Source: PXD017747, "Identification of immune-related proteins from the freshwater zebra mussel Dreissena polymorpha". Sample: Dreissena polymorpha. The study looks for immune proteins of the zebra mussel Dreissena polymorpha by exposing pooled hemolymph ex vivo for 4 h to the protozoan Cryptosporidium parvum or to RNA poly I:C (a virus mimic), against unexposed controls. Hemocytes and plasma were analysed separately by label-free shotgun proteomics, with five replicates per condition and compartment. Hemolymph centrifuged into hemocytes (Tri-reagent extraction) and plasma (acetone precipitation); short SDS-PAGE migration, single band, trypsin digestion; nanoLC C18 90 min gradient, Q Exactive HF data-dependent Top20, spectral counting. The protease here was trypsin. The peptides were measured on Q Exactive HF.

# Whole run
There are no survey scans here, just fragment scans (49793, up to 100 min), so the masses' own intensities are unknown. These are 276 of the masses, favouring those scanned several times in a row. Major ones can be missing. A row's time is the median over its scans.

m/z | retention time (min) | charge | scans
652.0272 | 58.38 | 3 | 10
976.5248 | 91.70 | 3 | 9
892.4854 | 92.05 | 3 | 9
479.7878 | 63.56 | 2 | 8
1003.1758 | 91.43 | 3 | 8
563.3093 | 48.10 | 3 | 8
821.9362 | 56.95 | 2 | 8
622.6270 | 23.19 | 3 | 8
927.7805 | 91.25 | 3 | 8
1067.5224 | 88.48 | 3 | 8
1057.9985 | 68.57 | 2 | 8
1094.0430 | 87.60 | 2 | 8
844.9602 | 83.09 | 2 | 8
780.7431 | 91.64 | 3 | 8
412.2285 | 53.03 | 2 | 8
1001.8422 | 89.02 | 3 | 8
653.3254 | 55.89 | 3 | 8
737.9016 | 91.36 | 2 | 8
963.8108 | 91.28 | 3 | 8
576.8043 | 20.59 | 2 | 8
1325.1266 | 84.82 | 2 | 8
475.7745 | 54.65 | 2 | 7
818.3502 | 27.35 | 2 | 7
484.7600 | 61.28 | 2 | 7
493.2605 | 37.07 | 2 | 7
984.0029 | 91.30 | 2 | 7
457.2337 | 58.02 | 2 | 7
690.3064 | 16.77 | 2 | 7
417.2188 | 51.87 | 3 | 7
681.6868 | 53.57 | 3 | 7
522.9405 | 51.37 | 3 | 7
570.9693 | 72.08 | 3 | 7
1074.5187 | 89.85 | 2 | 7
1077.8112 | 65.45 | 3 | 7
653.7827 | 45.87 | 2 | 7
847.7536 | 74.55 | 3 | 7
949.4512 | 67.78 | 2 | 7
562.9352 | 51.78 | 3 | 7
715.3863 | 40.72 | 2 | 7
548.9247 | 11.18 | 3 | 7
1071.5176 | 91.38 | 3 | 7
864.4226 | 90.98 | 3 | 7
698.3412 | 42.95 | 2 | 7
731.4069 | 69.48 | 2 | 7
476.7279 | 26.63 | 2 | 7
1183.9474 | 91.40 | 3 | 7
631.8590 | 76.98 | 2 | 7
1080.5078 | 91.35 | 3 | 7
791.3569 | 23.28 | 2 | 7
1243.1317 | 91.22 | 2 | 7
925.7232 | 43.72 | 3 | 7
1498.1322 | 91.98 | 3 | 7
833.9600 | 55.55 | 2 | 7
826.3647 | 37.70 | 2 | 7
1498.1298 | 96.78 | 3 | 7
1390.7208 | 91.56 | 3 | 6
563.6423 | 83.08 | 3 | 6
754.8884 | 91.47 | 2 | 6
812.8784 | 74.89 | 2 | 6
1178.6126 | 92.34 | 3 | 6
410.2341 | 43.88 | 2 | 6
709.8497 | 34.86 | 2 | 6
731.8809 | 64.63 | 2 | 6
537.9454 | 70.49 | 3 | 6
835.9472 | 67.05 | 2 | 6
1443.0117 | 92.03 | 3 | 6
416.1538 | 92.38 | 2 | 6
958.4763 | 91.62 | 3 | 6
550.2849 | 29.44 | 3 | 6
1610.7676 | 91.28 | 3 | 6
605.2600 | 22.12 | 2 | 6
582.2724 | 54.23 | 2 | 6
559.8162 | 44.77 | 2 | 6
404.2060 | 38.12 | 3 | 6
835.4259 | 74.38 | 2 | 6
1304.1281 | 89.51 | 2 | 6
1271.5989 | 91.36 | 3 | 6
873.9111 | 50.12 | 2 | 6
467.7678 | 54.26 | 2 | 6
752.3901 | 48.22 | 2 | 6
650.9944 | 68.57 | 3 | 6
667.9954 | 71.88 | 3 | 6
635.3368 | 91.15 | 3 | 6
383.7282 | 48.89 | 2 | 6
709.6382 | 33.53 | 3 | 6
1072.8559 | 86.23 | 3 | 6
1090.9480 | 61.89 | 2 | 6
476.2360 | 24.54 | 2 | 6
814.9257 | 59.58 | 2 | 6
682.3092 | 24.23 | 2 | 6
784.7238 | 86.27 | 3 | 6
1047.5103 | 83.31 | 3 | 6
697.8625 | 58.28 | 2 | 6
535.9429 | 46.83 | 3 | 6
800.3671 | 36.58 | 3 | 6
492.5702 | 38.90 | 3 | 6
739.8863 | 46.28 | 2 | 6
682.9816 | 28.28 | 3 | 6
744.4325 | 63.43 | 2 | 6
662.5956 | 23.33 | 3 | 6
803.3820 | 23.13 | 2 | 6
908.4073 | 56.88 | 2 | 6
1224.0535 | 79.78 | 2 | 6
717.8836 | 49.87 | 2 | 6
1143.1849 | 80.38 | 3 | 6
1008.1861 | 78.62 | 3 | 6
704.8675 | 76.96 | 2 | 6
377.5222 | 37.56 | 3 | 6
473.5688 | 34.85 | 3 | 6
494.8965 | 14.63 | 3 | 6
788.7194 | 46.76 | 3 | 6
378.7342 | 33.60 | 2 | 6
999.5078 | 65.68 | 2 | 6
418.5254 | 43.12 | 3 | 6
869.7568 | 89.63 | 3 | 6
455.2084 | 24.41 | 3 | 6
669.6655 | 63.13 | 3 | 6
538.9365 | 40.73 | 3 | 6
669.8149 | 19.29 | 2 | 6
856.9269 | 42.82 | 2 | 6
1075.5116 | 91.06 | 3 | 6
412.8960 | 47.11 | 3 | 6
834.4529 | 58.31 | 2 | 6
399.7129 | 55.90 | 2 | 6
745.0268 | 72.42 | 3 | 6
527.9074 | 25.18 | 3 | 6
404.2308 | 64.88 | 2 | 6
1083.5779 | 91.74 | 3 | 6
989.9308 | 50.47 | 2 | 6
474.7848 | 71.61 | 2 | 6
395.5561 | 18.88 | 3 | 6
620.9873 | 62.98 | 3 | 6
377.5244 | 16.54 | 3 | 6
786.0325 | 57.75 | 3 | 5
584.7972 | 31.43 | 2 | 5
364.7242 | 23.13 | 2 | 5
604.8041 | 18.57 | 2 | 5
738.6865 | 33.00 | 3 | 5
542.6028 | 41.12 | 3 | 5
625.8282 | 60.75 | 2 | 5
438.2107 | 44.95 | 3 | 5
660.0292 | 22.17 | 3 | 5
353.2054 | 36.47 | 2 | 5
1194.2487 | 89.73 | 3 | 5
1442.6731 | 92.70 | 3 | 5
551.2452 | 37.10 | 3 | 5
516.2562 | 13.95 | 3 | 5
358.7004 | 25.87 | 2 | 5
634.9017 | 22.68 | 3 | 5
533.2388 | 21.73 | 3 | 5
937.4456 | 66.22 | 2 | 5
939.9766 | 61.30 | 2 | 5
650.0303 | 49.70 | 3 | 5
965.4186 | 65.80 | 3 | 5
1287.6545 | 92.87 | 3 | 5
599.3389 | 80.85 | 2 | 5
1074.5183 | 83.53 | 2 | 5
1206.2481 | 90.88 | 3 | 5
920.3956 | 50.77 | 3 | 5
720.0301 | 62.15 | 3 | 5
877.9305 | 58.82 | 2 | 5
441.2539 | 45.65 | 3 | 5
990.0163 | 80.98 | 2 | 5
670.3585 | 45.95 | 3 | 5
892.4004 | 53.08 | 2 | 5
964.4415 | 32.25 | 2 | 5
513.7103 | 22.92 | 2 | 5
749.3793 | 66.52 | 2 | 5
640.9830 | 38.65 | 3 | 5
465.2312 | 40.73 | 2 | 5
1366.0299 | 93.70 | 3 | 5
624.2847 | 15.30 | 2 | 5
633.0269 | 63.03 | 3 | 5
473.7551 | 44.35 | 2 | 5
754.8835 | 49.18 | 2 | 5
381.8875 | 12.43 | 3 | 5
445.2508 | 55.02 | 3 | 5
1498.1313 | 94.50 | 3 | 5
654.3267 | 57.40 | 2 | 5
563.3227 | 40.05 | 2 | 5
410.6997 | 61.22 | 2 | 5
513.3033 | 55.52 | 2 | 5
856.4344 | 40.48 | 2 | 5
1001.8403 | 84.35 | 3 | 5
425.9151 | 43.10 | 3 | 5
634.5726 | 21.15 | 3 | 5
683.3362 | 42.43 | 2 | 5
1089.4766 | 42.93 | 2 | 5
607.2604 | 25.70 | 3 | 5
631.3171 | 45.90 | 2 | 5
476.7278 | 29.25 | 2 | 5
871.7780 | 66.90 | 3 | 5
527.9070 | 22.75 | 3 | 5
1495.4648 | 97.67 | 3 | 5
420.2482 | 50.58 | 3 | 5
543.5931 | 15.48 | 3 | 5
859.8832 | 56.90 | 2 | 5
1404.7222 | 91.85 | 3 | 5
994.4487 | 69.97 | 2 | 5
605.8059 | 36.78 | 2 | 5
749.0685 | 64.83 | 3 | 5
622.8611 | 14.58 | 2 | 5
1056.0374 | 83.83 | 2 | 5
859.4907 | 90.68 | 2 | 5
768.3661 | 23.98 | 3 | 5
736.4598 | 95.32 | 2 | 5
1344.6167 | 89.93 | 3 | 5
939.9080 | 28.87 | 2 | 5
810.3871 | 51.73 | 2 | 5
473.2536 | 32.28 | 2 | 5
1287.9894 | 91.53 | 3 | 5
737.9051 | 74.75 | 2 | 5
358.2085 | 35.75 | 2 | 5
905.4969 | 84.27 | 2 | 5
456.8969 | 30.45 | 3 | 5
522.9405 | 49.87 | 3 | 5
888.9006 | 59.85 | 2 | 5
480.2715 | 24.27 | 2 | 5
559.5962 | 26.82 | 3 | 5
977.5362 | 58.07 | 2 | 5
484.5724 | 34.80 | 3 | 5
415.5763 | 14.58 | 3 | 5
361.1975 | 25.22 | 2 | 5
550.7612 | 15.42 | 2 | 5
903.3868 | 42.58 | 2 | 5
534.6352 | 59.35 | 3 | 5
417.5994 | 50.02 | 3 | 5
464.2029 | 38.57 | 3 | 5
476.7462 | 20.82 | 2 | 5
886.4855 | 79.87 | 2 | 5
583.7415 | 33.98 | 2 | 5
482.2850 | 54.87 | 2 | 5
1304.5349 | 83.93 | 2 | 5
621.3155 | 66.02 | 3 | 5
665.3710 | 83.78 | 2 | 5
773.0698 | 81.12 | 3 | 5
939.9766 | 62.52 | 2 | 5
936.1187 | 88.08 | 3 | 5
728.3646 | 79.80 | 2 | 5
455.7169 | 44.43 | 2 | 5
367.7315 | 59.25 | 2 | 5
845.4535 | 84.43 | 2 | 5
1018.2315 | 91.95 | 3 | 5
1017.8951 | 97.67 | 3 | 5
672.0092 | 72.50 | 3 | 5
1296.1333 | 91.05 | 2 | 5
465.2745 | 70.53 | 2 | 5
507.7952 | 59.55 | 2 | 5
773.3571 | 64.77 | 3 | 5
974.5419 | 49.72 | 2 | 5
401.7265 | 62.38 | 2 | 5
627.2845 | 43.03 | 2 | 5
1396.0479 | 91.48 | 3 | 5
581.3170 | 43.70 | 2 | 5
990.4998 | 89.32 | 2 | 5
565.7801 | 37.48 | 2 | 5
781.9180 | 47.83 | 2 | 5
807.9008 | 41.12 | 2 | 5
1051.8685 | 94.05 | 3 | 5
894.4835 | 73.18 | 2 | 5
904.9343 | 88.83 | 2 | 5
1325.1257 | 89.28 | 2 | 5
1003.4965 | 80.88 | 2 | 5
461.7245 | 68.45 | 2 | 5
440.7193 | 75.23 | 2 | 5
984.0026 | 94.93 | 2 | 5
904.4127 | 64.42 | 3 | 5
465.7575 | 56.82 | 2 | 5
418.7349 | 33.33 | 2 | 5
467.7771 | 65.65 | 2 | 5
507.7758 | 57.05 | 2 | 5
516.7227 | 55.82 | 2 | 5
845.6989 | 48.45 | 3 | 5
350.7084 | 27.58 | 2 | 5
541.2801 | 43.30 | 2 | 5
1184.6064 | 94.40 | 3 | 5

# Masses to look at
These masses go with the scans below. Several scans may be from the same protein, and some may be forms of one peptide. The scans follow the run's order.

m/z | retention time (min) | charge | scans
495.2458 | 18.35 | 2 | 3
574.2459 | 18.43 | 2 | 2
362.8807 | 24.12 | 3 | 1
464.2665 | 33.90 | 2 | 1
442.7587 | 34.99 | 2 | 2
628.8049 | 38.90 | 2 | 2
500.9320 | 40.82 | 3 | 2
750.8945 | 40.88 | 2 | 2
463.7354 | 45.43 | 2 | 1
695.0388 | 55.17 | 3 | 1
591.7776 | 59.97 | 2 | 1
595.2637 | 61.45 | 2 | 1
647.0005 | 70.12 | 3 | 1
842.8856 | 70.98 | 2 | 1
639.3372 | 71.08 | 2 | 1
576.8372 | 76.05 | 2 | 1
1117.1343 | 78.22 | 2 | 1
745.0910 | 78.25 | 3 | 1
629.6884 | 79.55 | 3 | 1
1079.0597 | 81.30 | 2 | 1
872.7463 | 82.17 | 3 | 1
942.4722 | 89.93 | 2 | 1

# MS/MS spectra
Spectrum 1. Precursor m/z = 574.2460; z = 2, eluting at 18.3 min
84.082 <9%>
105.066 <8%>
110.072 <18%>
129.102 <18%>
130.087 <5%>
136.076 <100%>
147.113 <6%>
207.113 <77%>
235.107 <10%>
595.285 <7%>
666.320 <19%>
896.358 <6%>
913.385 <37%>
Fragment matches: 147.113 [y1 +K], 595.285 [y5], 666.320 [y6 +A], 913.385 [y8 +SC[Carbamidomethyl]], 235.107 [b2 +AY], 129.102 [y1-H2O], 130.087 [y1-NH3], 896.358 [y8-NH3], 207.113 [a2], 84.082 [imm(K-NH3)], 136.076 [imm(Y)]
Candidate: AYSC[Carbamidomethyl]ANNGYK (0.90)

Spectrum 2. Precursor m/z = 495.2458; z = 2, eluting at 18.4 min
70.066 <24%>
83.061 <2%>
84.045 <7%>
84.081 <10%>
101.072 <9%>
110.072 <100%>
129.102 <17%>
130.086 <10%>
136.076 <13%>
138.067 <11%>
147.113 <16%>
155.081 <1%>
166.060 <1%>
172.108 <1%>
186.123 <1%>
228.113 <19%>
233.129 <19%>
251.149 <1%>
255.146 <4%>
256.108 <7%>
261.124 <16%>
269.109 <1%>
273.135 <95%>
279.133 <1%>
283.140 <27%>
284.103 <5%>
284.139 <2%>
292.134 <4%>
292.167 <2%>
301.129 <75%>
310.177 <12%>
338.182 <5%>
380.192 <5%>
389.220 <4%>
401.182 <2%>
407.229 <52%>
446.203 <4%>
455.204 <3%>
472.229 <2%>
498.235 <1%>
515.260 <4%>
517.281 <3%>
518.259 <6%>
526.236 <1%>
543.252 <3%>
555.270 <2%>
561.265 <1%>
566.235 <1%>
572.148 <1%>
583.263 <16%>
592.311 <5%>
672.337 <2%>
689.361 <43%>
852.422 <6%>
Fragment matches: 147.113 [y1 +K], 310.177 [y2 +Y], 407.229 [y3 +P], 592.311 [y5 +GQ], 689.361 [y6 +P], 852.422 [y7 +Y], 301.129 [b2 +HY], 455.204 [b4 +PG], 583.263 [b5 +Q], 292.134 [b5^2], 129.102 [y1-H2O], 130.086 [y1-NH3], 292.167 [y2-H2O], 389.220 [y3-H2O], 518.259 [y4-NH3], 672.337 [y6-NH3], 566.235 [b5-NH3], 273.135 [a2], 555.270 [a5], 155.081 [internal PG], 233.129 [internal YP-CO], 261.124 [internal YP], 283.140 [internal PGQ], 380.192 [internal PGQP], 446.203 [internal YPGQ], 543.252 [internal PGQPY], 70.066 [imm(P)], 84.045 [imm(Q-NH3)], 84.081 [imm(K-NH3)], 101.072 [imm(Q)], 110.072 [imm(H)], 136.076 [imm(Y)]
Candidate: HYPGQPYK (0.99)

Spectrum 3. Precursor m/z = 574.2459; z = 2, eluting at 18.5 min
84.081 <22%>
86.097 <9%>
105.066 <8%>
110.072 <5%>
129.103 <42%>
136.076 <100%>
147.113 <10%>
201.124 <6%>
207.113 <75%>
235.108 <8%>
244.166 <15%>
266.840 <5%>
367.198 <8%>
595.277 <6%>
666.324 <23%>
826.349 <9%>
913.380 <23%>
The same precursor as scan 1 and at about the same time. The peaks in common include scan 1's b2, y1, y5, y6 and y8.
Fragment matches: 147.113 [y1 +K], 367.198 [y3 +GY], 595.277 [y5 +NN], 666.324 [y6 +A], 826.349 [y7 +C[Carbamidomethyl]], 913.380 [y8 +S], 235.108 [b2 +AY], 129.103 [y1-H2O], 207.113 [a2], 84.081 [imm(K-NH3)], 136.076 [imm(Y)]
Candidate: AYSC[Carbamidomethyl]ANNGYK (0.99)

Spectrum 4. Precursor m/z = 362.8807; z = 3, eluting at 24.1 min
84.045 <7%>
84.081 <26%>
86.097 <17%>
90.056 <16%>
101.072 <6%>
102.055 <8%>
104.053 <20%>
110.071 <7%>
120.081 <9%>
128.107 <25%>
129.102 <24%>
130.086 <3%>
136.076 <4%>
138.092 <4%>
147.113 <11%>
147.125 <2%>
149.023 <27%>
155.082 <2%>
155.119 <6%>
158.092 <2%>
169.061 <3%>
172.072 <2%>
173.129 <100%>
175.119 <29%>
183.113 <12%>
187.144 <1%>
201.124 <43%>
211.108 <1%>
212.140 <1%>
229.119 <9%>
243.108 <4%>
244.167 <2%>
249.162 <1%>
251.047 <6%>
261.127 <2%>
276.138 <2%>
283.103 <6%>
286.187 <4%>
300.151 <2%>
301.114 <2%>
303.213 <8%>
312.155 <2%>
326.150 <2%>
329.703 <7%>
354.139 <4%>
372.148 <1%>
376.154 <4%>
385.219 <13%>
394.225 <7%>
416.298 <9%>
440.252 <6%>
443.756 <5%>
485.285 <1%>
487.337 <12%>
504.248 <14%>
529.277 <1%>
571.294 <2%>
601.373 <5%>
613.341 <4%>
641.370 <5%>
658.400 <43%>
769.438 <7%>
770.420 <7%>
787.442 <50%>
Fragment matches: 175.119 [y1 +R], 303.213 [y2 +K], 416.298 [y3 +L], 487.337 [y4 +A], 601.373 [y5 +N], 658.400 [y6 +G], 329.703 [y6^2], 787.442 [y7 +E], 394.225 [y7^2], 443.756 [y8^2 +V], 201.124 [b2 +VT], 158.092 [y1-NH3], 286.187 [y2-NH3], 641.370 [y6-NH3], 769.438 [y7-H2O], 770.420 [y7-NH3], 385.219 [y7-H2O^2], 183.113 [b2-H2O], 173.129 [a2], 172.072 [internal GN], 211.108 [internal VE-H2O], 229.119 [internal VE], 243.108 [internal GNA], 283.103 [internal EGN-H2O], 301.114 [internal EGN], 84.045 [imm(E-H2O)], 84.081 [imm(K-NH3)], 86.097 [imm(L/I)], 102.055 [imm(E)]
Candidate: VTVEGNALKR (0.99)

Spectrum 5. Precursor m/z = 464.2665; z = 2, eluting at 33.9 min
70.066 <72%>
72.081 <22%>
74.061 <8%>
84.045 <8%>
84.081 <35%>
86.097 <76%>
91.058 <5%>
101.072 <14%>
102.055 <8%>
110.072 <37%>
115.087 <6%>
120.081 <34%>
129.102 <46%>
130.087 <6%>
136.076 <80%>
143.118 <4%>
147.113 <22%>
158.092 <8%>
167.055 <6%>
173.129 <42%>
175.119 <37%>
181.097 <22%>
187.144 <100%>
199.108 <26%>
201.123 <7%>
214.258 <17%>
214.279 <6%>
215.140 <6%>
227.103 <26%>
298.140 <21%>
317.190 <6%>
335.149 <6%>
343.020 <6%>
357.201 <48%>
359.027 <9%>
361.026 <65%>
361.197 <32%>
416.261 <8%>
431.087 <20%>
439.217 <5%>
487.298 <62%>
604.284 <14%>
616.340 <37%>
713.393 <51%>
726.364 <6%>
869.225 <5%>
Fragment matches: 175.119 [y1 +R], 317.190 [y3 +AA], 416.261 [y4 +V], 487.298 [y5 +A], 616.340 [y6 +E], 713.393 [y7 +P], 357.201 [y7^2], 215.140 [b2 +TI], 158.092 [y1-NH3], 74.061 [a1], 187.144 [a2], 199.108 [internal PE-CO], 227.103 [internal PE], 298.140 [internal PEA], 70.066 [imm(P)], 72.081 [imm(V)], 84.045 [imm(E-H2O)], 86.097 [imm(L/I)], 102.055 [imm(E)]
Candidate: TIPEAVAAR (0.99)

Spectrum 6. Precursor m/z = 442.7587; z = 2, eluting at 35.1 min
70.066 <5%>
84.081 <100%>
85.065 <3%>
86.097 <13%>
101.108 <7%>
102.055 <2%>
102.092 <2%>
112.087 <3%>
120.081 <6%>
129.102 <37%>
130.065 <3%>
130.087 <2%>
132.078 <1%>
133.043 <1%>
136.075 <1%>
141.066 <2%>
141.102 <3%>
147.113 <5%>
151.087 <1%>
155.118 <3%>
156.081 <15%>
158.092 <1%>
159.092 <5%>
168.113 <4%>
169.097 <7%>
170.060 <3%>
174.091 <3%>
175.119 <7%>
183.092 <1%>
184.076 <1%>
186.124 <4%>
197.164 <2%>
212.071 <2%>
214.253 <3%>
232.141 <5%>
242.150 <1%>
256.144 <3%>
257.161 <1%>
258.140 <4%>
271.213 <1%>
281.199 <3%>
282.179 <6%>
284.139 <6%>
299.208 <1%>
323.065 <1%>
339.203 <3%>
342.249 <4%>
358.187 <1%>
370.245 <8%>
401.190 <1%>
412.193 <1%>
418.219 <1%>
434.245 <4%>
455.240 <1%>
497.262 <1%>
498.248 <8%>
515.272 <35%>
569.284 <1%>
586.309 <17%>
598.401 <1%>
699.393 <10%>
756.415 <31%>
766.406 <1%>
Fragment matches: 175.119 [y1 +R], 232.141 [y2 +G], 418.219 [y3 +W], 515.272 [y4 +P], 258.140 [y4^2], 586.309 [y5 +A], 699.393 [y6 +L], 756.415 [y7 +G], 186.124 [b2 +KG], 299.208 [b3 +L], 370.245 [b4 +A], 158.092 [y1-NH3], 401.190 [y3-NH3], 497.262 [y4-H2O], 498.248 [y4-NH3], 569.284 [y5-NH3], 168.113 [b2-H2O], 169.097 [b2-NH3], 281.199 [b3-H2O], 282.179 [b3-NH3], 101.108 [a1], 271.213 [a3], 342.249 [a4], 434.245 [precursor-NH3^2], 242.150 [internal GLA], 256.144 [internal PW-CO], 284.139 [internal PW], 339.203 [internal GLAP], 70.066 [imm(P)], 84.081 [imm(K-NH3)], 86.097 [imm(L/I)], 112.087 [imm(R-NH3)], 159.092 [imm(W)]
Candidate: KGLAPWGR (0.99)

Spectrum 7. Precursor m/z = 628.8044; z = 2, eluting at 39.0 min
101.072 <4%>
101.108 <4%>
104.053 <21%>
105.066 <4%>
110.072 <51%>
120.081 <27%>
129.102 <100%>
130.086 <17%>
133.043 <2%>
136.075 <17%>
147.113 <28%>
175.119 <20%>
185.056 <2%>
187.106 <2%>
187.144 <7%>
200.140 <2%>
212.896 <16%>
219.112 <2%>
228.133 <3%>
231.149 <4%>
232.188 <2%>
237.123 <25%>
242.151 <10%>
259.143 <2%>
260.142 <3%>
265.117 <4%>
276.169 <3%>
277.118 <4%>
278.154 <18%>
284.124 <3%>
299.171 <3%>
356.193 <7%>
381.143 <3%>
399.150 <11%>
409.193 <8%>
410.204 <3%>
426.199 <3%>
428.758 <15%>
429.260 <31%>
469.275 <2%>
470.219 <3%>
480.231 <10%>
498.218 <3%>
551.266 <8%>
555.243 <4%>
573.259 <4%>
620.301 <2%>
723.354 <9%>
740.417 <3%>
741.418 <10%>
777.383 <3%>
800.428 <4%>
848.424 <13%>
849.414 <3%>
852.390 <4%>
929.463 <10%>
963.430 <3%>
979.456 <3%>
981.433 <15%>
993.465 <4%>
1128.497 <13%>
Fragment matches: 147.113 [y1 +K], 278.154 [y2 +M], 409.193 [y3 +M], 480.231 [y4 +A], 551.266 [y5 +A], 723.354 [y7 +TA], 852.390 [y8 +E], 981.433 [y9 +E], 1128.497 [y10 +F], 276.169 [b2 +KF], 777.383 [b7], 848.424 [b8 +A], 979.456 [b9 +M], 129.102 [y1-H2O], 130.086 [y1-NH3], 260.142 [y2-H2O], 963.430 [y9-H2O], 259.143 [b2-NH3], 101.108 [a1], 620.301 [precursor-NH3^2], 104.053 [imm(M)], 120.081 [imm(F)]
Candidate: KFEETAAAMMK (0.99)

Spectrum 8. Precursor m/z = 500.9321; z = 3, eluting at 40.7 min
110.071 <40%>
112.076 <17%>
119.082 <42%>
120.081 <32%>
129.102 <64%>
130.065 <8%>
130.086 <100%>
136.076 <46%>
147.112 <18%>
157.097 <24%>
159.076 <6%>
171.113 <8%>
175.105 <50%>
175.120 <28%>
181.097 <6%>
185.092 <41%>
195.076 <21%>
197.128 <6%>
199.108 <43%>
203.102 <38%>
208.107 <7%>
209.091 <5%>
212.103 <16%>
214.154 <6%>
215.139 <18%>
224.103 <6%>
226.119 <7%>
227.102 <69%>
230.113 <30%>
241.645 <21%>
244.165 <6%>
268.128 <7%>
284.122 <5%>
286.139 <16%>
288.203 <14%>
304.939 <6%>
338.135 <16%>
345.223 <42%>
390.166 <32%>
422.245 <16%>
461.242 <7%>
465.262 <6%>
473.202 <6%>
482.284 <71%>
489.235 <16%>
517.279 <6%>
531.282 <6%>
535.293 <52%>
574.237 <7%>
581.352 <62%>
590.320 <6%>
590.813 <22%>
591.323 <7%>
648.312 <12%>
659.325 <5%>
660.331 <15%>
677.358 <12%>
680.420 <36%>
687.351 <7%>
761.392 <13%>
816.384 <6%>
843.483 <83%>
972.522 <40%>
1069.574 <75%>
Fragment matches: 175.120 [y1 +R], 288.203 [y2 +L], 345.223 [y3 +G], 482.284 [y4 +H], 241.645 [y4^2], 581.352 [y5 +V], 680.420 [y6 +V], 843.483 [y7 +Y], 422.245 [y7^2], 972.522 [y8 +E], 1069.574 [y9 +P], 535.293 [y9^2], 203.102 [b2 +TT], 590.320 [y10-H2O^2], 590.813 [y10-NH3^2], 185.092 [b2-H2O], 286.139 [b3-H2O], 171.113 [internal GL], 199.108 [internal PE-CO], 209.091 [internal PE-H2O], 212.103 [internal TQ-H2O], 226.119 [internal QP], 227.102 [internal PE], 230.113 [internal TQ], 390.166 [internal PEY], 489.235 [internal PEYV], 110.071 [imm(H)], 136.076 [imm(Y)]
Candidate: TTTQPEYVVHGLR (0.99)

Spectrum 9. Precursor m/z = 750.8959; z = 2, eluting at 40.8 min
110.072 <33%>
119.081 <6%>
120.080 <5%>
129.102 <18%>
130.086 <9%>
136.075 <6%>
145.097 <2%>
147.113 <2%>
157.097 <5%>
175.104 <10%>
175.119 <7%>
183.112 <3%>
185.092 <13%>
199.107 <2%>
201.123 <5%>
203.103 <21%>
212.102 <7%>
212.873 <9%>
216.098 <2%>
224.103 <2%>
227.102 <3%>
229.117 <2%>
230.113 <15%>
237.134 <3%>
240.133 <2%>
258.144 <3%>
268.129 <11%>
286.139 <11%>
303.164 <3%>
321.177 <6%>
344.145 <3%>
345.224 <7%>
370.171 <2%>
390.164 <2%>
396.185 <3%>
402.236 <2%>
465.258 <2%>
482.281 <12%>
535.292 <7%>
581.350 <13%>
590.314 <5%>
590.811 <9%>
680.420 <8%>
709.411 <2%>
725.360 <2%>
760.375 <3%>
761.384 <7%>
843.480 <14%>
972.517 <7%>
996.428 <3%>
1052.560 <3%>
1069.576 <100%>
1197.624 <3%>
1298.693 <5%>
Same neutral mass as scan 8, in a different charge state and at about the same time. Shared peaks include that scan's y3, y4, y5, y6, y7, y8, y9 and y9^2.
Fragment matches: 175.119 [y1 +R], 345.224 [y3 +GL], 482.281 [y4 +H], 581.350 [y5 +V], 680.420 [y6 +V], 843.480 [y7 +Y], 972.517 [y8 +E], 1069.576 [y9 +P], 535.292 [y9^2], 1197.624 [y10 +Q], 1298.693 [y11 +T], 203.103 [b2 +TT], 465.258 [y4-NH3], 1052.560 [y9-NH3], 590.314 [y10-H2O^2], 590.811 [y10-NH3^2], 185.092 [b2-H2O], 286.139 [b3-H2O], 175.104 [a2], 199.107 [internal PE-CO], 212.102 [internal TQ-H2O], 227.102 [internal PE], 230.113 [internal TQ], 237.134 [internal VH], 390.164 [internal PEY], 725.360 [internal PEYVVH], 110.072 [imm(H)], 136.075 [imm(Y)]
Candidate: TTTQPEYVVHGLR (0.99)

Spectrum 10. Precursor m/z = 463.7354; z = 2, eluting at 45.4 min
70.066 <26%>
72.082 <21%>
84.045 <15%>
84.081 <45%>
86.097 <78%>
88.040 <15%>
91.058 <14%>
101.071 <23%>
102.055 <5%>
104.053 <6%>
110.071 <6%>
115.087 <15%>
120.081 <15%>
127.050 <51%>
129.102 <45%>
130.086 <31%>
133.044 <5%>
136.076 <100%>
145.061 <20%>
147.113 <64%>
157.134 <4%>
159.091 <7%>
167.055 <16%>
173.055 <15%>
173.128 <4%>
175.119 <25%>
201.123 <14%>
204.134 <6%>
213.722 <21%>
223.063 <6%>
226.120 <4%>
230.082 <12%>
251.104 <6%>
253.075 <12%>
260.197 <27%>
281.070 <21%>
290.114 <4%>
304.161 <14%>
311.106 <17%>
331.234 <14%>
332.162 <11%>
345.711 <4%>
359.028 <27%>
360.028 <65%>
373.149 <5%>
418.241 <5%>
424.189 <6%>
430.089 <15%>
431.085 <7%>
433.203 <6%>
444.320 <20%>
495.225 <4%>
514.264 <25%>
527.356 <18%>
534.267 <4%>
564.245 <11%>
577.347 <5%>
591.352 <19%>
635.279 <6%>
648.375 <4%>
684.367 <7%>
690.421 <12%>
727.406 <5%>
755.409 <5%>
Fragment matches: 147.113 [y1 +K], 260.197 [y2 +I], 331.234 [y3 +A], 444.320 [y4 +L], 591.352 [y5 +M[Oxidation]], 173.055 [b2 +GD], 129.102 [y1-H2O], 130.086 [y1-NH3], 527.356 [y5-CH4SO], 690.421 [y6-CH4SO], 145.061 [a2], 332.162 [internal M[Oxidation]LA], 424.189 [internal YM[Oxidation]L], 495.225 [internal YM[Oxidation]LA], 84.081 [imm(K-NH3)], 86.097 [imm(L/I)], 88.040 [imm(D)], 104.053 [imm(M)], 136.076 [imm(Y)]
Candidate: GDYM[Oxidation]LAIK (0.99)

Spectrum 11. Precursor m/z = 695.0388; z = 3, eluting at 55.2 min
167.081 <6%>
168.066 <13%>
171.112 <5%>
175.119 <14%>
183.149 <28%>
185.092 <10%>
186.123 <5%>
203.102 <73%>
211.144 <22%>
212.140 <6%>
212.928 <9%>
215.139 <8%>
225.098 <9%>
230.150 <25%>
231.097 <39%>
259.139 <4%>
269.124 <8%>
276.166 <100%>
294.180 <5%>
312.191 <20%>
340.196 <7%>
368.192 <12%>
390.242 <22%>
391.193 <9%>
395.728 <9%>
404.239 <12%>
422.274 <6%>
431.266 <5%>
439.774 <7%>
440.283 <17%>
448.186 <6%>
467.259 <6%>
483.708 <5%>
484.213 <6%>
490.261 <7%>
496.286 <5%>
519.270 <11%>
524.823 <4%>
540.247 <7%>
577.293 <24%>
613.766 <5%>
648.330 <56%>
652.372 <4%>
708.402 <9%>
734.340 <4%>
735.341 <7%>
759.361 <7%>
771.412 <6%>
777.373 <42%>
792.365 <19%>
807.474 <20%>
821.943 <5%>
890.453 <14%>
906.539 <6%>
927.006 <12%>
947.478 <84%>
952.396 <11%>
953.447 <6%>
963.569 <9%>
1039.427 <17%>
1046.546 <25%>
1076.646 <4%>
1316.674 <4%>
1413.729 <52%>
Fragment matches: 175.119 [y1 +R], 276.166 [y2 +T], 391.193 [y3 +D], 490.261 [y4 +V], 577.293 [y5 +S], 648.330 [y6 +A], 777.373 [y7 +E], 890.453 [y8 +L], 947.478 [y9 +G], 1046.546 [y10 +V], 1316.674 [y13 +GNV], 1413.729 [y14 +P], 771.412 [y15^2 +K], 821.943 [y16^2 +T], 927.006 [y18^2 +PL], 231.097 [b2 +TE], 259.139 [y2-NH3], 759.361 [y7-H2O], 203.102 [a2], 171.112 [internal GL], 183.149 [internal PL-CO], 211.144 [internal PL], 212.140 [internal TK-H2O], 215.139 [internal LT], 230.150 [internal TK], 269.124 [internal PGN], 294.180 [internal PLT-H2O], 312.191 [internal PLT], 368.192 [internal PGNV], 440.283 [internal PLTK], 467.259 [internal PGNVV]
Candidate: TEPLTKPGNVVGLEASVDTR (0.99)

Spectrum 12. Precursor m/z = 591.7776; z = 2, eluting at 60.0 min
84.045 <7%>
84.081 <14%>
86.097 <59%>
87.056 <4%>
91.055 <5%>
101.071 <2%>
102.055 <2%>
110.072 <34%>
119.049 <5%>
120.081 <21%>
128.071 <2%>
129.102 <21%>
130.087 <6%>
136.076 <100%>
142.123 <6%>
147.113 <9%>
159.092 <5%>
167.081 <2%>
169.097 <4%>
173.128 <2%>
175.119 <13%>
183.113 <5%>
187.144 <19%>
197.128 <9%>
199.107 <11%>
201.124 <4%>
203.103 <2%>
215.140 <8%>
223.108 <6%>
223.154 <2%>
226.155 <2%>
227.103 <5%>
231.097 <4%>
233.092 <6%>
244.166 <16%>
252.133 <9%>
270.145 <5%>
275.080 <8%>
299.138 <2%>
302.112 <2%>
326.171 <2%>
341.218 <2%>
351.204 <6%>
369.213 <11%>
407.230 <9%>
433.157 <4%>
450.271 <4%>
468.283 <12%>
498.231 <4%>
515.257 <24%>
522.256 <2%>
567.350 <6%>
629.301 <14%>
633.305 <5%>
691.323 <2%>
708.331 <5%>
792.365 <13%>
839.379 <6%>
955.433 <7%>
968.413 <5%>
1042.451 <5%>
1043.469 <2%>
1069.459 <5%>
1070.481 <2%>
Fragment matches: 147.113 [y1 +K], 244.166 [y2 +P], 407.230 [y3 +Y], 522.256 [y4 +D], 708.331 [y5 +W], 839.379 [y6 +M], 968.413 [y7 +E], 1069.459 [y8 +T], 215.140 [b2 +IT], 129.102 [y1-H2O], 130.087 [y1-NH3], 226.155 [y2-H2O], 197.128 [b2-H2O], 326.171 [b3-H2O], 187.144 [a2], 203.103 [internal TE-CO], 231.097 [internal TE], 302.112 [internal WD], 433.157 [internal MWD], 84.045 [imm(E-H2O)], 84.081 [imm(K-NH3)], 86.097 [imm(L/I)], 102.055 [imm(E)], 136.076 [imm(Y)], 159.092 [imm(W)]
Candidate: ITEMWDYPK (0.99)

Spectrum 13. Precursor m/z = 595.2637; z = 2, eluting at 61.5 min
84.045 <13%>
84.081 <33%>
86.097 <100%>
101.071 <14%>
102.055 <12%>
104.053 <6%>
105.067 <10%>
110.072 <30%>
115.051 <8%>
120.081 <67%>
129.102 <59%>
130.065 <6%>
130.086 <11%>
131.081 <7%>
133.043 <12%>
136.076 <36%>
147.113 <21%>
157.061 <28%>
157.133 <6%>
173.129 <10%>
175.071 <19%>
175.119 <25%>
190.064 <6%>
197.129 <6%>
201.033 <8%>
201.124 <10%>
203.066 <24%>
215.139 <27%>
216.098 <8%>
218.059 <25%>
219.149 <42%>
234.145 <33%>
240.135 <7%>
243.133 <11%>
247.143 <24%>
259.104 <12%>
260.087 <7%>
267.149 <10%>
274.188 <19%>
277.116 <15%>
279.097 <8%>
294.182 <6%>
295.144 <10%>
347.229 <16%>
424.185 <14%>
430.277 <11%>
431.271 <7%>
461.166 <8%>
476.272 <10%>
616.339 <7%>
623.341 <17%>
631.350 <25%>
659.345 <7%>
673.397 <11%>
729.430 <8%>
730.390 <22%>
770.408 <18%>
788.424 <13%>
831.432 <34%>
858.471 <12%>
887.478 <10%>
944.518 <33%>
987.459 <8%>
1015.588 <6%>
Fragment matches: 147.113 [y1 +K], 234.145 [y2 +S], 347.229 [y3 +I], 476.272 [y4 +E], 623.341 [y5 +F], 770.408 [y6 +F], 987.459 [y8 +GC[Carbamidomethyl]], 203.066 [b2 +SD], 260.087 [b3 +G], 129.102 [y1-H2O], 130.086 [y1-NH3], 175.071 [a2], 424.185 [internal FFE], 84.045 [imm(E-H2O)], 84.081 [imm(K-NH3)], 86.097 [imm(L/I)], 102.055 [imm(E)], 120.081 [imm(F)], 133.043 [imm(C(cam))]
Candidate: SDGC[Carbamidomethyl]FFEISK (0.99)

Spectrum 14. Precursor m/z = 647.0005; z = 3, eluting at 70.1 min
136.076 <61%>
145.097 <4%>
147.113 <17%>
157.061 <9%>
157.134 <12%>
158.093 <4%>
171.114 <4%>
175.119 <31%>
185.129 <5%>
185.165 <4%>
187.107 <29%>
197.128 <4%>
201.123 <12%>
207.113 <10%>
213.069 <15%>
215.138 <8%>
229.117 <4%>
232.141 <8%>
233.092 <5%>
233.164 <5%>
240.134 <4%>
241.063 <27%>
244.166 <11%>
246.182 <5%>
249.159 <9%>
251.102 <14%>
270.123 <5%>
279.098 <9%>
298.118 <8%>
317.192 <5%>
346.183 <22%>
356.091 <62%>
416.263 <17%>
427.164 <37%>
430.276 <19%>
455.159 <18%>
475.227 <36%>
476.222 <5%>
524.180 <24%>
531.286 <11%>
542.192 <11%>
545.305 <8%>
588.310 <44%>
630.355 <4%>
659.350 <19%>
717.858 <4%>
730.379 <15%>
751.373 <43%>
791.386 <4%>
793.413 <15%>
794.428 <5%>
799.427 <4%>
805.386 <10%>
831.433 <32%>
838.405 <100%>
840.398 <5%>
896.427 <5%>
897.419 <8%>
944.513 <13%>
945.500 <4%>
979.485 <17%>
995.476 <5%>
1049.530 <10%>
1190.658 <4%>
Fragment matches: 175.119 [y1 +R], 317.192 [y3 +AA], 430.276 [y4 +L], 545.305 [y5 +D], 659.350 [y6 +N], 730.379 [y7 +A], 831.433 [y8 +T], 944.513 [y9 +I], 1190.658 [y11 +FV], 279.098 [b2 +YD], 896.427 [b7], 995.476 [b8 +V], 158.093 [y1-NH3], 838.405 [b15-H2O^2], 251.102 [a2], 136.076 [imm(Y)]
Candidate: YDIDNKFVITANDLAAR (0.99)

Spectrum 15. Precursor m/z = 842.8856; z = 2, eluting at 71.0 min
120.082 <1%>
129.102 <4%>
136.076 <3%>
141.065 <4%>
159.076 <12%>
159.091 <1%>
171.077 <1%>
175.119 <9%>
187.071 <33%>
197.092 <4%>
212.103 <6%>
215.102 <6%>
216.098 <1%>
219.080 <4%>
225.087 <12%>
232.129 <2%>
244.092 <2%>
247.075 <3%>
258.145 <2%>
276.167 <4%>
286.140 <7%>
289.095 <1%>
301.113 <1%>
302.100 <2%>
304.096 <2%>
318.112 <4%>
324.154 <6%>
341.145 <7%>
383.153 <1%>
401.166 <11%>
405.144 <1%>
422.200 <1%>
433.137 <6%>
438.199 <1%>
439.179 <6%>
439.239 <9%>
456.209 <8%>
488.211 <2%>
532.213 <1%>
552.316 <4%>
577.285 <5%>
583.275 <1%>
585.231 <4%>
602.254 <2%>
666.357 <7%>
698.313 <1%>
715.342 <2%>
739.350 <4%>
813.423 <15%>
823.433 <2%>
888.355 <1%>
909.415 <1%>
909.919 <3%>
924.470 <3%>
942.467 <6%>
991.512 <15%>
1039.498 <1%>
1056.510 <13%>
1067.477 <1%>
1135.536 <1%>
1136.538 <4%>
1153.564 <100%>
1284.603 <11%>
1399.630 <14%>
Fragment matches: 175.119 [y1 +R], 276.167 [y2 +T], 552.316 [y4 +IY], 666.357 [y5 +N], 813.423 [y6 +F], 942.467 [y7 +E], 1056.510 [y8 +N], 1153.564 [y9 +P], 577.285 [y9^2], 1284.603 [y10 +M], 1399.630 [y11 +D], 187.071 [b2 +GE], 286.140 [b3 +V], 401.166 [b4 +D], 422.200 [y3-NH3], 1136.538 [y9-NH3], 383.153 [b4-H2O], 159.076 [a2], 258.145 [a3], 212.103 [internal PN], 215.102 [internal VD], 216.098 [internal NE-CO], 219.080 [internal DM-CO], 244.092 [internal NE], 247.075 [internal DM], 341.145 [internal PNE], 488.211 [internal PNEF], 602.254 [internal PNEFN], 715.342 [internal PNEFNI], 120.082 [imm(F)], 136.076 [imm(Y)]
Candidate: GEVDMPNEFNIYTR (0.99)

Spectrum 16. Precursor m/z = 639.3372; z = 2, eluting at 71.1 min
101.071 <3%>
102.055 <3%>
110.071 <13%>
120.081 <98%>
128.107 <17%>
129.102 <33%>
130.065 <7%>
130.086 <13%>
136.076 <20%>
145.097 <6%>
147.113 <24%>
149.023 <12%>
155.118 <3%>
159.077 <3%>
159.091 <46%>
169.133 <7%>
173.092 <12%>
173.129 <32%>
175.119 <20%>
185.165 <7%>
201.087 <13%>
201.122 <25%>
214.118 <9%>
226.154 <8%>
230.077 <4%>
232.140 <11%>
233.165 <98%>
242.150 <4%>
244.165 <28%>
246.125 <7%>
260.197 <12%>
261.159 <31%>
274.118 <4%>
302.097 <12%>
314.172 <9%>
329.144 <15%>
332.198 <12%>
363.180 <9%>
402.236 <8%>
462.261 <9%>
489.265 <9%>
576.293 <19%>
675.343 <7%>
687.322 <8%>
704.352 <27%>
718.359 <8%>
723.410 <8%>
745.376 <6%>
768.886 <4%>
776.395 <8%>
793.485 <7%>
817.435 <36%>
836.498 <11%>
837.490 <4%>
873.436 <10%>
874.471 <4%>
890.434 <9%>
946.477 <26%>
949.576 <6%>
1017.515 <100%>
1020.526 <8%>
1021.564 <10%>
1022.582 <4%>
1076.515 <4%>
Fragment matches: 175.119 [y1 +R], 232.140 [y2 +G], 363.180 [y3 +M], 576.293 [y5 +NV], 704.352 [y6 +Q], 817.435 [y7 +L], 946.477 [y8 +E], 1017.515 [y9 +A], 261.159 [b2 +FI], 332.198 [b3 +A], 687.322 [y6-NH3], 233.165 [a2], 173.092 [internal AE-CO], 201.087 [internal AE], 214.118 [internal NV], 242.150 [internal LQ], 314.172 [internal IAE], 101.071 [imm(Q)], 102.055 [imm(E)], 120.081 [imm(F)]
Candidate: FIAELQNVMGR (0.99)

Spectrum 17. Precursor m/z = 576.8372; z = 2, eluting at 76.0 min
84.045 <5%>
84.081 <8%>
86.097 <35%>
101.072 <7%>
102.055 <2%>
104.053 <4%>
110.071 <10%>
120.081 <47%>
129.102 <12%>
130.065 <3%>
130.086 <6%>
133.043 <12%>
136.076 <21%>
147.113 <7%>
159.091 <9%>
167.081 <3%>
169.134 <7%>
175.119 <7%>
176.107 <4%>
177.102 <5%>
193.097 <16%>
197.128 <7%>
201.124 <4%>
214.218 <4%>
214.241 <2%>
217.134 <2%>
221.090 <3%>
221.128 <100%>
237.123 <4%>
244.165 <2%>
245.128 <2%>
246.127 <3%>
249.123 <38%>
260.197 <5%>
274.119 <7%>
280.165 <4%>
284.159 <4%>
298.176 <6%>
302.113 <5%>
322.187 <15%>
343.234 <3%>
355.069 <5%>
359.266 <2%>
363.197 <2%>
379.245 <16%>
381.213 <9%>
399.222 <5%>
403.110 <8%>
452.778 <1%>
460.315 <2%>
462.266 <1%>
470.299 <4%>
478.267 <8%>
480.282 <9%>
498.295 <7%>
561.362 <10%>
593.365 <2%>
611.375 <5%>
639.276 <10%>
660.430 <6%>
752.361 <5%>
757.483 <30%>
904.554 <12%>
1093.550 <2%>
Fragment matches: 147.113 [y1 +K], 260.197 [y2 +L], 359.266 [y3 +V], 460.315 [y4 +T], 561.362 [y5 +T], 660.430 [y6 +V], 757.483 [y7 +P], 379.245 [y7^2], 904.554 [y8 +F], 452.778 [y8^2], 249.123 [b2 +TF], 129.102 [y1-H2O], 130.086 [y1-NH3], 221.128 [a2], 169.134 [internal PV-CO], 197.128 [internal PV], 201.124 [internal VT], 217.134 [internal FP-CO], 245.128 [internal FP], 280.165 [internal PVT-H2O], 298.176 [internal PVT], 399.222 [internal PVTT], 498.295 [internal PVTTV], 611.375 [internal PVTTVL], 84.081 [imm(K-NH3)], 86.097 [imm(L/I)], 120.081 [imm(F)]
Candidate: TFFPVTTVLK (0.99)

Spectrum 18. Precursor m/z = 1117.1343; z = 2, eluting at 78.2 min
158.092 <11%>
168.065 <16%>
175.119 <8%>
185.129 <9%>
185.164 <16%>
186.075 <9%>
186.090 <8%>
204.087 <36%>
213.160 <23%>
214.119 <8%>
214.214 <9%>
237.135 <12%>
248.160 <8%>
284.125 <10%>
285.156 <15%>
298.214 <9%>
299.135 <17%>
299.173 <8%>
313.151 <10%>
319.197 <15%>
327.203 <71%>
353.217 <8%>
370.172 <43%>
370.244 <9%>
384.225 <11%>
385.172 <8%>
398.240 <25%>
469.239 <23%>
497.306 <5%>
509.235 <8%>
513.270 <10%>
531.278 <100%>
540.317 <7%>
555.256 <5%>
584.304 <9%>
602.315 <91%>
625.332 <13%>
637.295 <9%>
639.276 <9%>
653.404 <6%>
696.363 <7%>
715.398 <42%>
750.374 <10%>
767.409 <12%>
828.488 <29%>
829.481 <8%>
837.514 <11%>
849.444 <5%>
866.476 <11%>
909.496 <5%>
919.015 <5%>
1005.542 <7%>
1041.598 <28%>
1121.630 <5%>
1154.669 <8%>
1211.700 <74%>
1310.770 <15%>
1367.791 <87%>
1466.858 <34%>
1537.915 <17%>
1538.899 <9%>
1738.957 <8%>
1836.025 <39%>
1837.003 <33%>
Fragment matches: 248.160 [y2 +TK], 319.197 [y3 +A], 531.278 [y5 +PD], 602.315 [y6 +A], 715.398 [y7 +I], 828.488 [y8 +I], 1041.598 [y10 +NV], 1154.669 [y11 +I], 1211.700 [y12 +G], 1310.770 [y13 +V], 1367.791 [y14 +G], 1466.858 [y15 +V], 1738.957 [y18 +SNA], 1836.025 [y19 +P], 213.160 [b2 +IV], 327.203 [b3 +N], 398.240 [b4 +A], 696.363 [b7 +PSN], 767.409 [b8 +A], 866.476 [b9 +V], 513.270 [y5-H2O], 584.304 [y6-H2O], 750.374 [b8-NH3], 849.444 [b9-NH3], 1005.542 [b11-NH3], 185.164 [a2], 370.244 [a4], 185.129 [internal IA], 214.119 [internal VN], 284.125 [internal APD], 285.156 [internal VNA], 298.214 [internal IIA], 299.135 [internal PSN], 370.172 [internal NAPS], 384.225 [internal VGIN], 385.172 [internal PDAT], 469.239 [internal PSNAV]
Candidate: IVNAPSNAVGVGINVIIAPDATK (0.99)

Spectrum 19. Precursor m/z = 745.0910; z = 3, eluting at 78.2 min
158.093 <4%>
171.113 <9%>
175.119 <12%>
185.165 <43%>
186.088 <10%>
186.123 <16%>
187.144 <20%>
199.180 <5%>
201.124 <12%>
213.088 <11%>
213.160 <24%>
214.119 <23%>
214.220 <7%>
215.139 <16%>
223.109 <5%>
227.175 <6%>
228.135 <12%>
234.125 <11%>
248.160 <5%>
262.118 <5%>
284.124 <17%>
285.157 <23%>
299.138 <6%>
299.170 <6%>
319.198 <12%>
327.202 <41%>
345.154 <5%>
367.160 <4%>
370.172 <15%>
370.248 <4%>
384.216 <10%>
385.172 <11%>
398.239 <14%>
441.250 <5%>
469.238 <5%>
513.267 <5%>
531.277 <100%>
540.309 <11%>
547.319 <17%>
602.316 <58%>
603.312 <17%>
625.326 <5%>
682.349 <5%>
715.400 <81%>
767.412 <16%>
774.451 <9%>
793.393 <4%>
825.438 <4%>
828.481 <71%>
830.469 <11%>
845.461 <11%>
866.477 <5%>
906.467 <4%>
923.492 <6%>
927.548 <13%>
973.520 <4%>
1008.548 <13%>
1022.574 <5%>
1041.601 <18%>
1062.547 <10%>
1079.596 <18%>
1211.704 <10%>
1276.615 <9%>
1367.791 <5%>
The same neutral mass as scan 18, in a different charge state and at about the same time. The peaks in common include scan 18's y3, y5, y6, y7, y8, y10, y12 and y14.
Fragment matches: 248.160 [y2 +TK], 319.198 [y3 +A], 531.277 [y5 +PD], 602.316 [y6 +A], 715.400 [y7 +I], 828.481 [y8 +I], 927.548 [y9 +V], 1041.601 [y10 +N], 1211.704 [y12 +GI], 1367.791 [y14 +GV], 213.160 [b2 +IV], 327.202 [b3 +N], 398.239 [b4 +A], 767.412 [b8], 866.477 [b9 +V], 923.492 [b10 +G], 1022.574 [b11 +V], 1079.596 [b12 +G], 513.267 [y5-H2O], 906.467 [b10-NH3], 1062.547 [b12-NH3], 185.165 [a2], 370.248 [a4], 158.093 [internal NA-CO], 171.113 [internal AV], 186.088 [internal NA], 186.123 [internal VN-CO], 199.180 [internal II-CO], 213.088 [internal PD], 214.119 [internal VN], 227.175 [internal II], 228.135 [internal IN], 284.124 [internal APD], 285.157 [internal VNA], 299.138 [internal PSN], 370.172 [internal NAPS], 385.172 [internal PDAT], 469.238 [internal PSNAV]
Candidate: IVNAPSNAVGVGINVIIAPDATK (0.99)

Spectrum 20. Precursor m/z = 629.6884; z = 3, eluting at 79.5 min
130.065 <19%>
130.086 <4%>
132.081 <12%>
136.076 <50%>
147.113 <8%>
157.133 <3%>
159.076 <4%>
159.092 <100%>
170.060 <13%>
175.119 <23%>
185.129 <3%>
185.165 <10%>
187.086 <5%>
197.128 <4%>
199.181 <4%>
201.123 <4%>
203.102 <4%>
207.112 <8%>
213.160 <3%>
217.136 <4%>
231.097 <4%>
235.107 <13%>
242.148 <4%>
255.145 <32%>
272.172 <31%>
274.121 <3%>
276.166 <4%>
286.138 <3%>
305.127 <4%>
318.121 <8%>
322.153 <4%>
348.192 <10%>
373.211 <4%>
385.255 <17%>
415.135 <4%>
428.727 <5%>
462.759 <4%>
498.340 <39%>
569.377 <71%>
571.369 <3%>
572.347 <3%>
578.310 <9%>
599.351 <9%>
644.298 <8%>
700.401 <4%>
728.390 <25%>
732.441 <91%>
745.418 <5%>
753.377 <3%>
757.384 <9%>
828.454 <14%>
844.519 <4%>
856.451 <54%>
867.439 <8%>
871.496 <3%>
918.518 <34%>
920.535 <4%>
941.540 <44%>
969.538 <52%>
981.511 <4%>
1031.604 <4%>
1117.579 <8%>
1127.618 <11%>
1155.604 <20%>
Fragment matches: 175.119 [y1 +R], 272.172 [y2 +P], 385.255 [y3 +L], 498.340 [y4 +L], 569.377 [y5 +A], 732.441 [y6 +Y], 918.518 [y7 +W], 1031.604 [y8 +L], 213.160 [b2 +VI], 599.351 [b5 +RTE], 728.390 [b6 +E], 856.451 [b7 +Q], 428.727 [b7^2], 969.538 [b8 +L], 578.310 [b9^2 +W], 255.145 [y2-NH3], 185.165 [a2], 700.401 [a6], 828.454 [a7], 941.540 [a8], 157.133 [internal AL-CO], 185.129 [internal AL], 203.102 [internal TE-CO], 207.112 [internal YA-CO], 231.097 [internal TE], 235.107 [internal YA], 242.148 [internal QL], 348.192 [internal YAL], 136.076 [imm(Y)], 159.092 [imm(W)]
Candidate: VIRTEEQLWYALLPR (0.99)

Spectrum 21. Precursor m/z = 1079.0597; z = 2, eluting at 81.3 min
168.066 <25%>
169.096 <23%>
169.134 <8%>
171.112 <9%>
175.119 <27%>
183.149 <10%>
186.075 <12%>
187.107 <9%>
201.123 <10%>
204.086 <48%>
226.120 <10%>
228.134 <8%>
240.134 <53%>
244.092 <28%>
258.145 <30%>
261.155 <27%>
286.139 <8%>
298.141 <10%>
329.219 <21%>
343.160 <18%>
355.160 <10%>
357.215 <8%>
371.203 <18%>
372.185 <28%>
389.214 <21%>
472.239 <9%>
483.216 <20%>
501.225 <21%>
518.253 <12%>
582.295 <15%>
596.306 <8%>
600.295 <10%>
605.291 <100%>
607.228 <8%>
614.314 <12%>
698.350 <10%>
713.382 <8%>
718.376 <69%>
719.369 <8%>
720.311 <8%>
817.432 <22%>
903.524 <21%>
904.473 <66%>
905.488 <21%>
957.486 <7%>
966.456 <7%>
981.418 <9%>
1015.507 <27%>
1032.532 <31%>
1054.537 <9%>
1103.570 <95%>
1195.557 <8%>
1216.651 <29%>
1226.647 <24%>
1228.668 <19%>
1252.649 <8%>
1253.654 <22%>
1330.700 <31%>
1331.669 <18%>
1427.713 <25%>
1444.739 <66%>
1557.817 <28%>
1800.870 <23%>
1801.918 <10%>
Fragment matches: 261.155 [y2 +NK], 389.214 [y3 +Q], 518.253 [y4 +E], 605.291 [y5 +S], 718.376 [y6 +I], 817.432 [y7 +V], 904.473 [y8 +S], 1032.532 [y9 +Q], 1103.570 [y10 +A], 1216.651 [y11 +L], 1330.700 [y12 +N], 1444.739 [y13 +N], 1557.817 [y14 +I], 187.107 [b2 +VS], 258.145 [b3 +A], 357.215 [b4 +V], 472.239 [b5 +D], 600.295 [b6 +Q], 713.382 [b7 +I], 1054.537 [b10 +NNL], 1253.654 [b12 +AQ], 371.203 [y3-H2O], 372.185 [y3-NH3], 501.225 [y4-NH3], 1015.507 [y9-NH3], 1427.713 [y13-NH3], 169.096 [b2-H2O], 240.134 [b3-H2O], 582.295 [b6-H2O], 329.219 [a4], 171.112 [internal AV], 201.123 [internal IS], 228.134 [internal IN], 244.092 [internal DQ], 286.139 [internal AVD], 343.160 [internal VDQ]
Candidate: VSAVDQINNLAQSVISEQNK (0.95)

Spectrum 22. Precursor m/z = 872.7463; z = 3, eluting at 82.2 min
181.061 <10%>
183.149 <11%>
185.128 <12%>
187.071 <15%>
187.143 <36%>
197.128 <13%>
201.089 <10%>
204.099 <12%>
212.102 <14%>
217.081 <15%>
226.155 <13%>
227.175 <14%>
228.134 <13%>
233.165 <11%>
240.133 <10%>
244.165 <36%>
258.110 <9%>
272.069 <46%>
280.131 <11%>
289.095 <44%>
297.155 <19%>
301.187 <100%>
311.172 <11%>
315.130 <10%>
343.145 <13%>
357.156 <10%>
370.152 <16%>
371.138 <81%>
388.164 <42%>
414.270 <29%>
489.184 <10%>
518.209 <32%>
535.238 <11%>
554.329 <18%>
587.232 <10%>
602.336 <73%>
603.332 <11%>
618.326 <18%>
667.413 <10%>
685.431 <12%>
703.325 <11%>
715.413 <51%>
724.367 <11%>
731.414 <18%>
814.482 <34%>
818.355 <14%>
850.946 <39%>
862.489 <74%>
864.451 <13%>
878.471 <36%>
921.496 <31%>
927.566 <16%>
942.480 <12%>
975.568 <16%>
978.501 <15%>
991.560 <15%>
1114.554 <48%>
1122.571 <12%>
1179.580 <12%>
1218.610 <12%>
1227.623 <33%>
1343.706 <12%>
Fragment matches: 244.165 [y2 +PK], 301.187 [y3 +G], 414.270 [y4 +I], 602.336 [y6 +GM], 715.413 [y7 +I], 862.489 [y8 +F], 975.568 [y9 +L], 289.095 [b2 +QC[Carbamidomethyl]], 388.164 [b3 +V], 535.238 [b4 +F], 226.155 [y2-H2O], 1343.706 [y13-CH4SO], 272.069 [b2-NH3], 370.152 [b3-H2O], 371.138 [b3-NH3], 518.209 [b4-NH3], 703.325 [b6-H2O], 818.355 [b7-H2O], 217.081 [internal DT]
Candidate: QC[Carbamidomethyl]VFSVDTSNAGNNM[Oxidation]LFIGMIGPK (0.80) or QC[Carbamidomethyl]VFSVDTSNAGNNMLFIGM[Oxidation]IGPK (0.05)
Positional isomers that this scan does not fully resolve.

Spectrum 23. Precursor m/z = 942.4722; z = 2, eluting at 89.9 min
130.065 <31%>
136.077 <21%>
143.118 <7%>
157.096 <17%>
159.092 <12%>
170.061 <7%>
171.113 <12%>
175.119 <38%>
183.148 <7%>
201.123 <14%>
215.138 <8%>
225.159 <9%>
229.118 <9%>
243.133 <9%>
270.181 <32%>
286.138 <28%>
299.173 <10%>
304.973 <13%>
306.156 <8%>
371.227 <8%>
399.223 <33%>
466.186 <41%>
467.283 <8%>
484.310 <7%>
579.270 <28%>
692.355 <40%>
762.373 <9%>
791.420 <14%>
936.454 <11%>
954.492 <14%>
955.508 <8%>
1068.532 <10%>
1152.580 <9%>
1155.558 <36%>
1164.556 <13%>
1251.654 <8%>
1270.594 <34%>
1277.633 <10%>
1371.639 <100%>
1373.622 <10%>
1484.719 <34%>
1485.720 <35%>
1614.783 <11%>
Fragment matches: no ion series assigned
Candidate: no reliable match
Several fragments fit a peptide of similar m/z: IGVELTDSNYVLLC[Carbamidomethyl]MR (2+), giving 171.113 [b2], 175.119 [y1], 270.181 [b3], 399.223 [b4], 579.270 [y4], 692.355 [y5], 954.492 [y7], 1068.532 [y8], 1155.558 [y9], 1270.594 [y10], 1371.639 [y11], 1484.719 [y12]

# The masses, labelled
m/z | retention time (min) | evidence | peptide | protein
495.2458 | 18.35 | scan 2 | HYPGQPYK | Uncharacterized protein (A0A9D4JN80)
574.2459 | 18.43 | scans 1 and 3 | AYSC[Carbamidomethyl]ANNGYK | beta-N-acetylhexosaminidase (A0A9D4MGY9)
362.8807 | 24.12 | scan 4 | VTVEGNALKR | Uncharacterized protein (A0A9D4JN80)
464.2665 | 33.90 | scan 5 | TIPEAVAAR | Uncharacterized protein (A0A9D4I7D7)
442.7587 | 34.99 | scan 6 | KGLAPWGR | beta-N-acetylhexosaminidase (A0A9D4MGY9)
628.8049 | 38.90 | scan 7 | KFEETAAAMMK | Uncharacterized protein (A0A9D4I7D7)
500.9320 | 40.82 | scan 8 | TTTQPEYVVHGLR | beta-N-acetylhexosaminidase (A0A9D4MGY9)
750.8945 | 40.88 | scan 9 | TTTQPEYVVHGLR | beta-N-acetylhexosaminidase (A0A9D4MGY9)
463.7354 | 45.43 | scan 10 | GDYM[Oxidation]LAIK | Uncharacterized protein (A0A9D4JN80)
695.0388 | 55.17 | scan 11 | TEPLTKPGNVVGLEASVDTR | beta-N-acetylhexosaminidase (A0A9D4MGY9)
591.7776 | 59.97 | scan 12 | ITEMWDYPK | Prolyl endopeptidase (A0A9D4S9Z4)
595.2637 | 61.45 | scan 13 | SDGC[Carbamidomethyl]FFEISK | beta-N-acetylhexosaminidase (A0A9D4MGY9)
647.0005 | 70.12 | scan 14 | YDIDNKFVITANDLAAR | beta-N-acetylhexosaminidase (A0A9D4MGY9)
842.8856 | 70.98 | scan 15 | GEVDMPNEFNIYTR | Uncharacterized protein (A0A9D4JN80)
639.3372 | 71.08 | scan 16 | FIAELQNVMGR | Prolyl endopeptidase (A0A9D4S9Z4)
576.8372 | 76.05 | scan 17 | TFFPVTTVLK | beta-N-acetylhexosaminidase (A0A9D4MGY9)
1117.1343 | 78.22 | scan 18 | IVNAPSNAVGVGINVIIAPDATK | beta-N-acetylhexosaminidase (A0A9D4MGY9)
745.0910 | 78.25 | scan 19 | IVNAPSNAVGVGINVIIAPDATK | beta-N-acetylhexosaminidase (A0A9D4MGY9)
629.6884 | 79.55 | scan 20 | VIRTEEQLWYALLPR | beta-N-acetylhexosaminidase (A0A9D4MGY9)
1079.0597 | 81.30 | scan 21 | VSAVDQINNLAQSVISEQNK | Uncharacterized protein (A0A9D4I7D7)
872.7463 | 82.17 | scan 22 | QC[Carbamidomethyl]VFSVDTSNAGNNM[Oxidation]LFIGMIGPK (site uncertain) | Uncharacterized protein (A0A9D4JN80)
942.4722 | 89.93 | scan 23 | unassigned | -

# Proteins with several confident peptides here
- Scans 1, 3, 6, 8, 9, 11, 13, 14, 17, 18, 19 and 20: 9 peptides of beta-N-acetylhexosaminidase (DPMN_001001, A0A9D4MGY9). These scans cover residues 89-101, 105-114, 146-162, 269-291, 360-369, 678-695 and 765-799 of its 995 residues.
- Scans 2, 4, 10, 15 and 22: 5 peptides of Uncharacterized protein (DPMN_118122, A0A9D4JN80). These scans cover residues 3446-3459, 3751-3760, 3766-3789, 3799-3806 and 3815-3822 of its 3838 residues.
- Scans 5, 7 and 21: 3 peptides of Uncharacterized protein (DPMN_184433, A0A9D4I7D7). These scans cover residues 159-169, 182-201 and 574-582 of its 1018 residues.
- Scans 12 and 16: 2 peptides of Prolyl endopeptidase (DPMN_021458, A0A9D4S9Z4). These scans cover residues 62-70 and 646-656 of its 704 residues.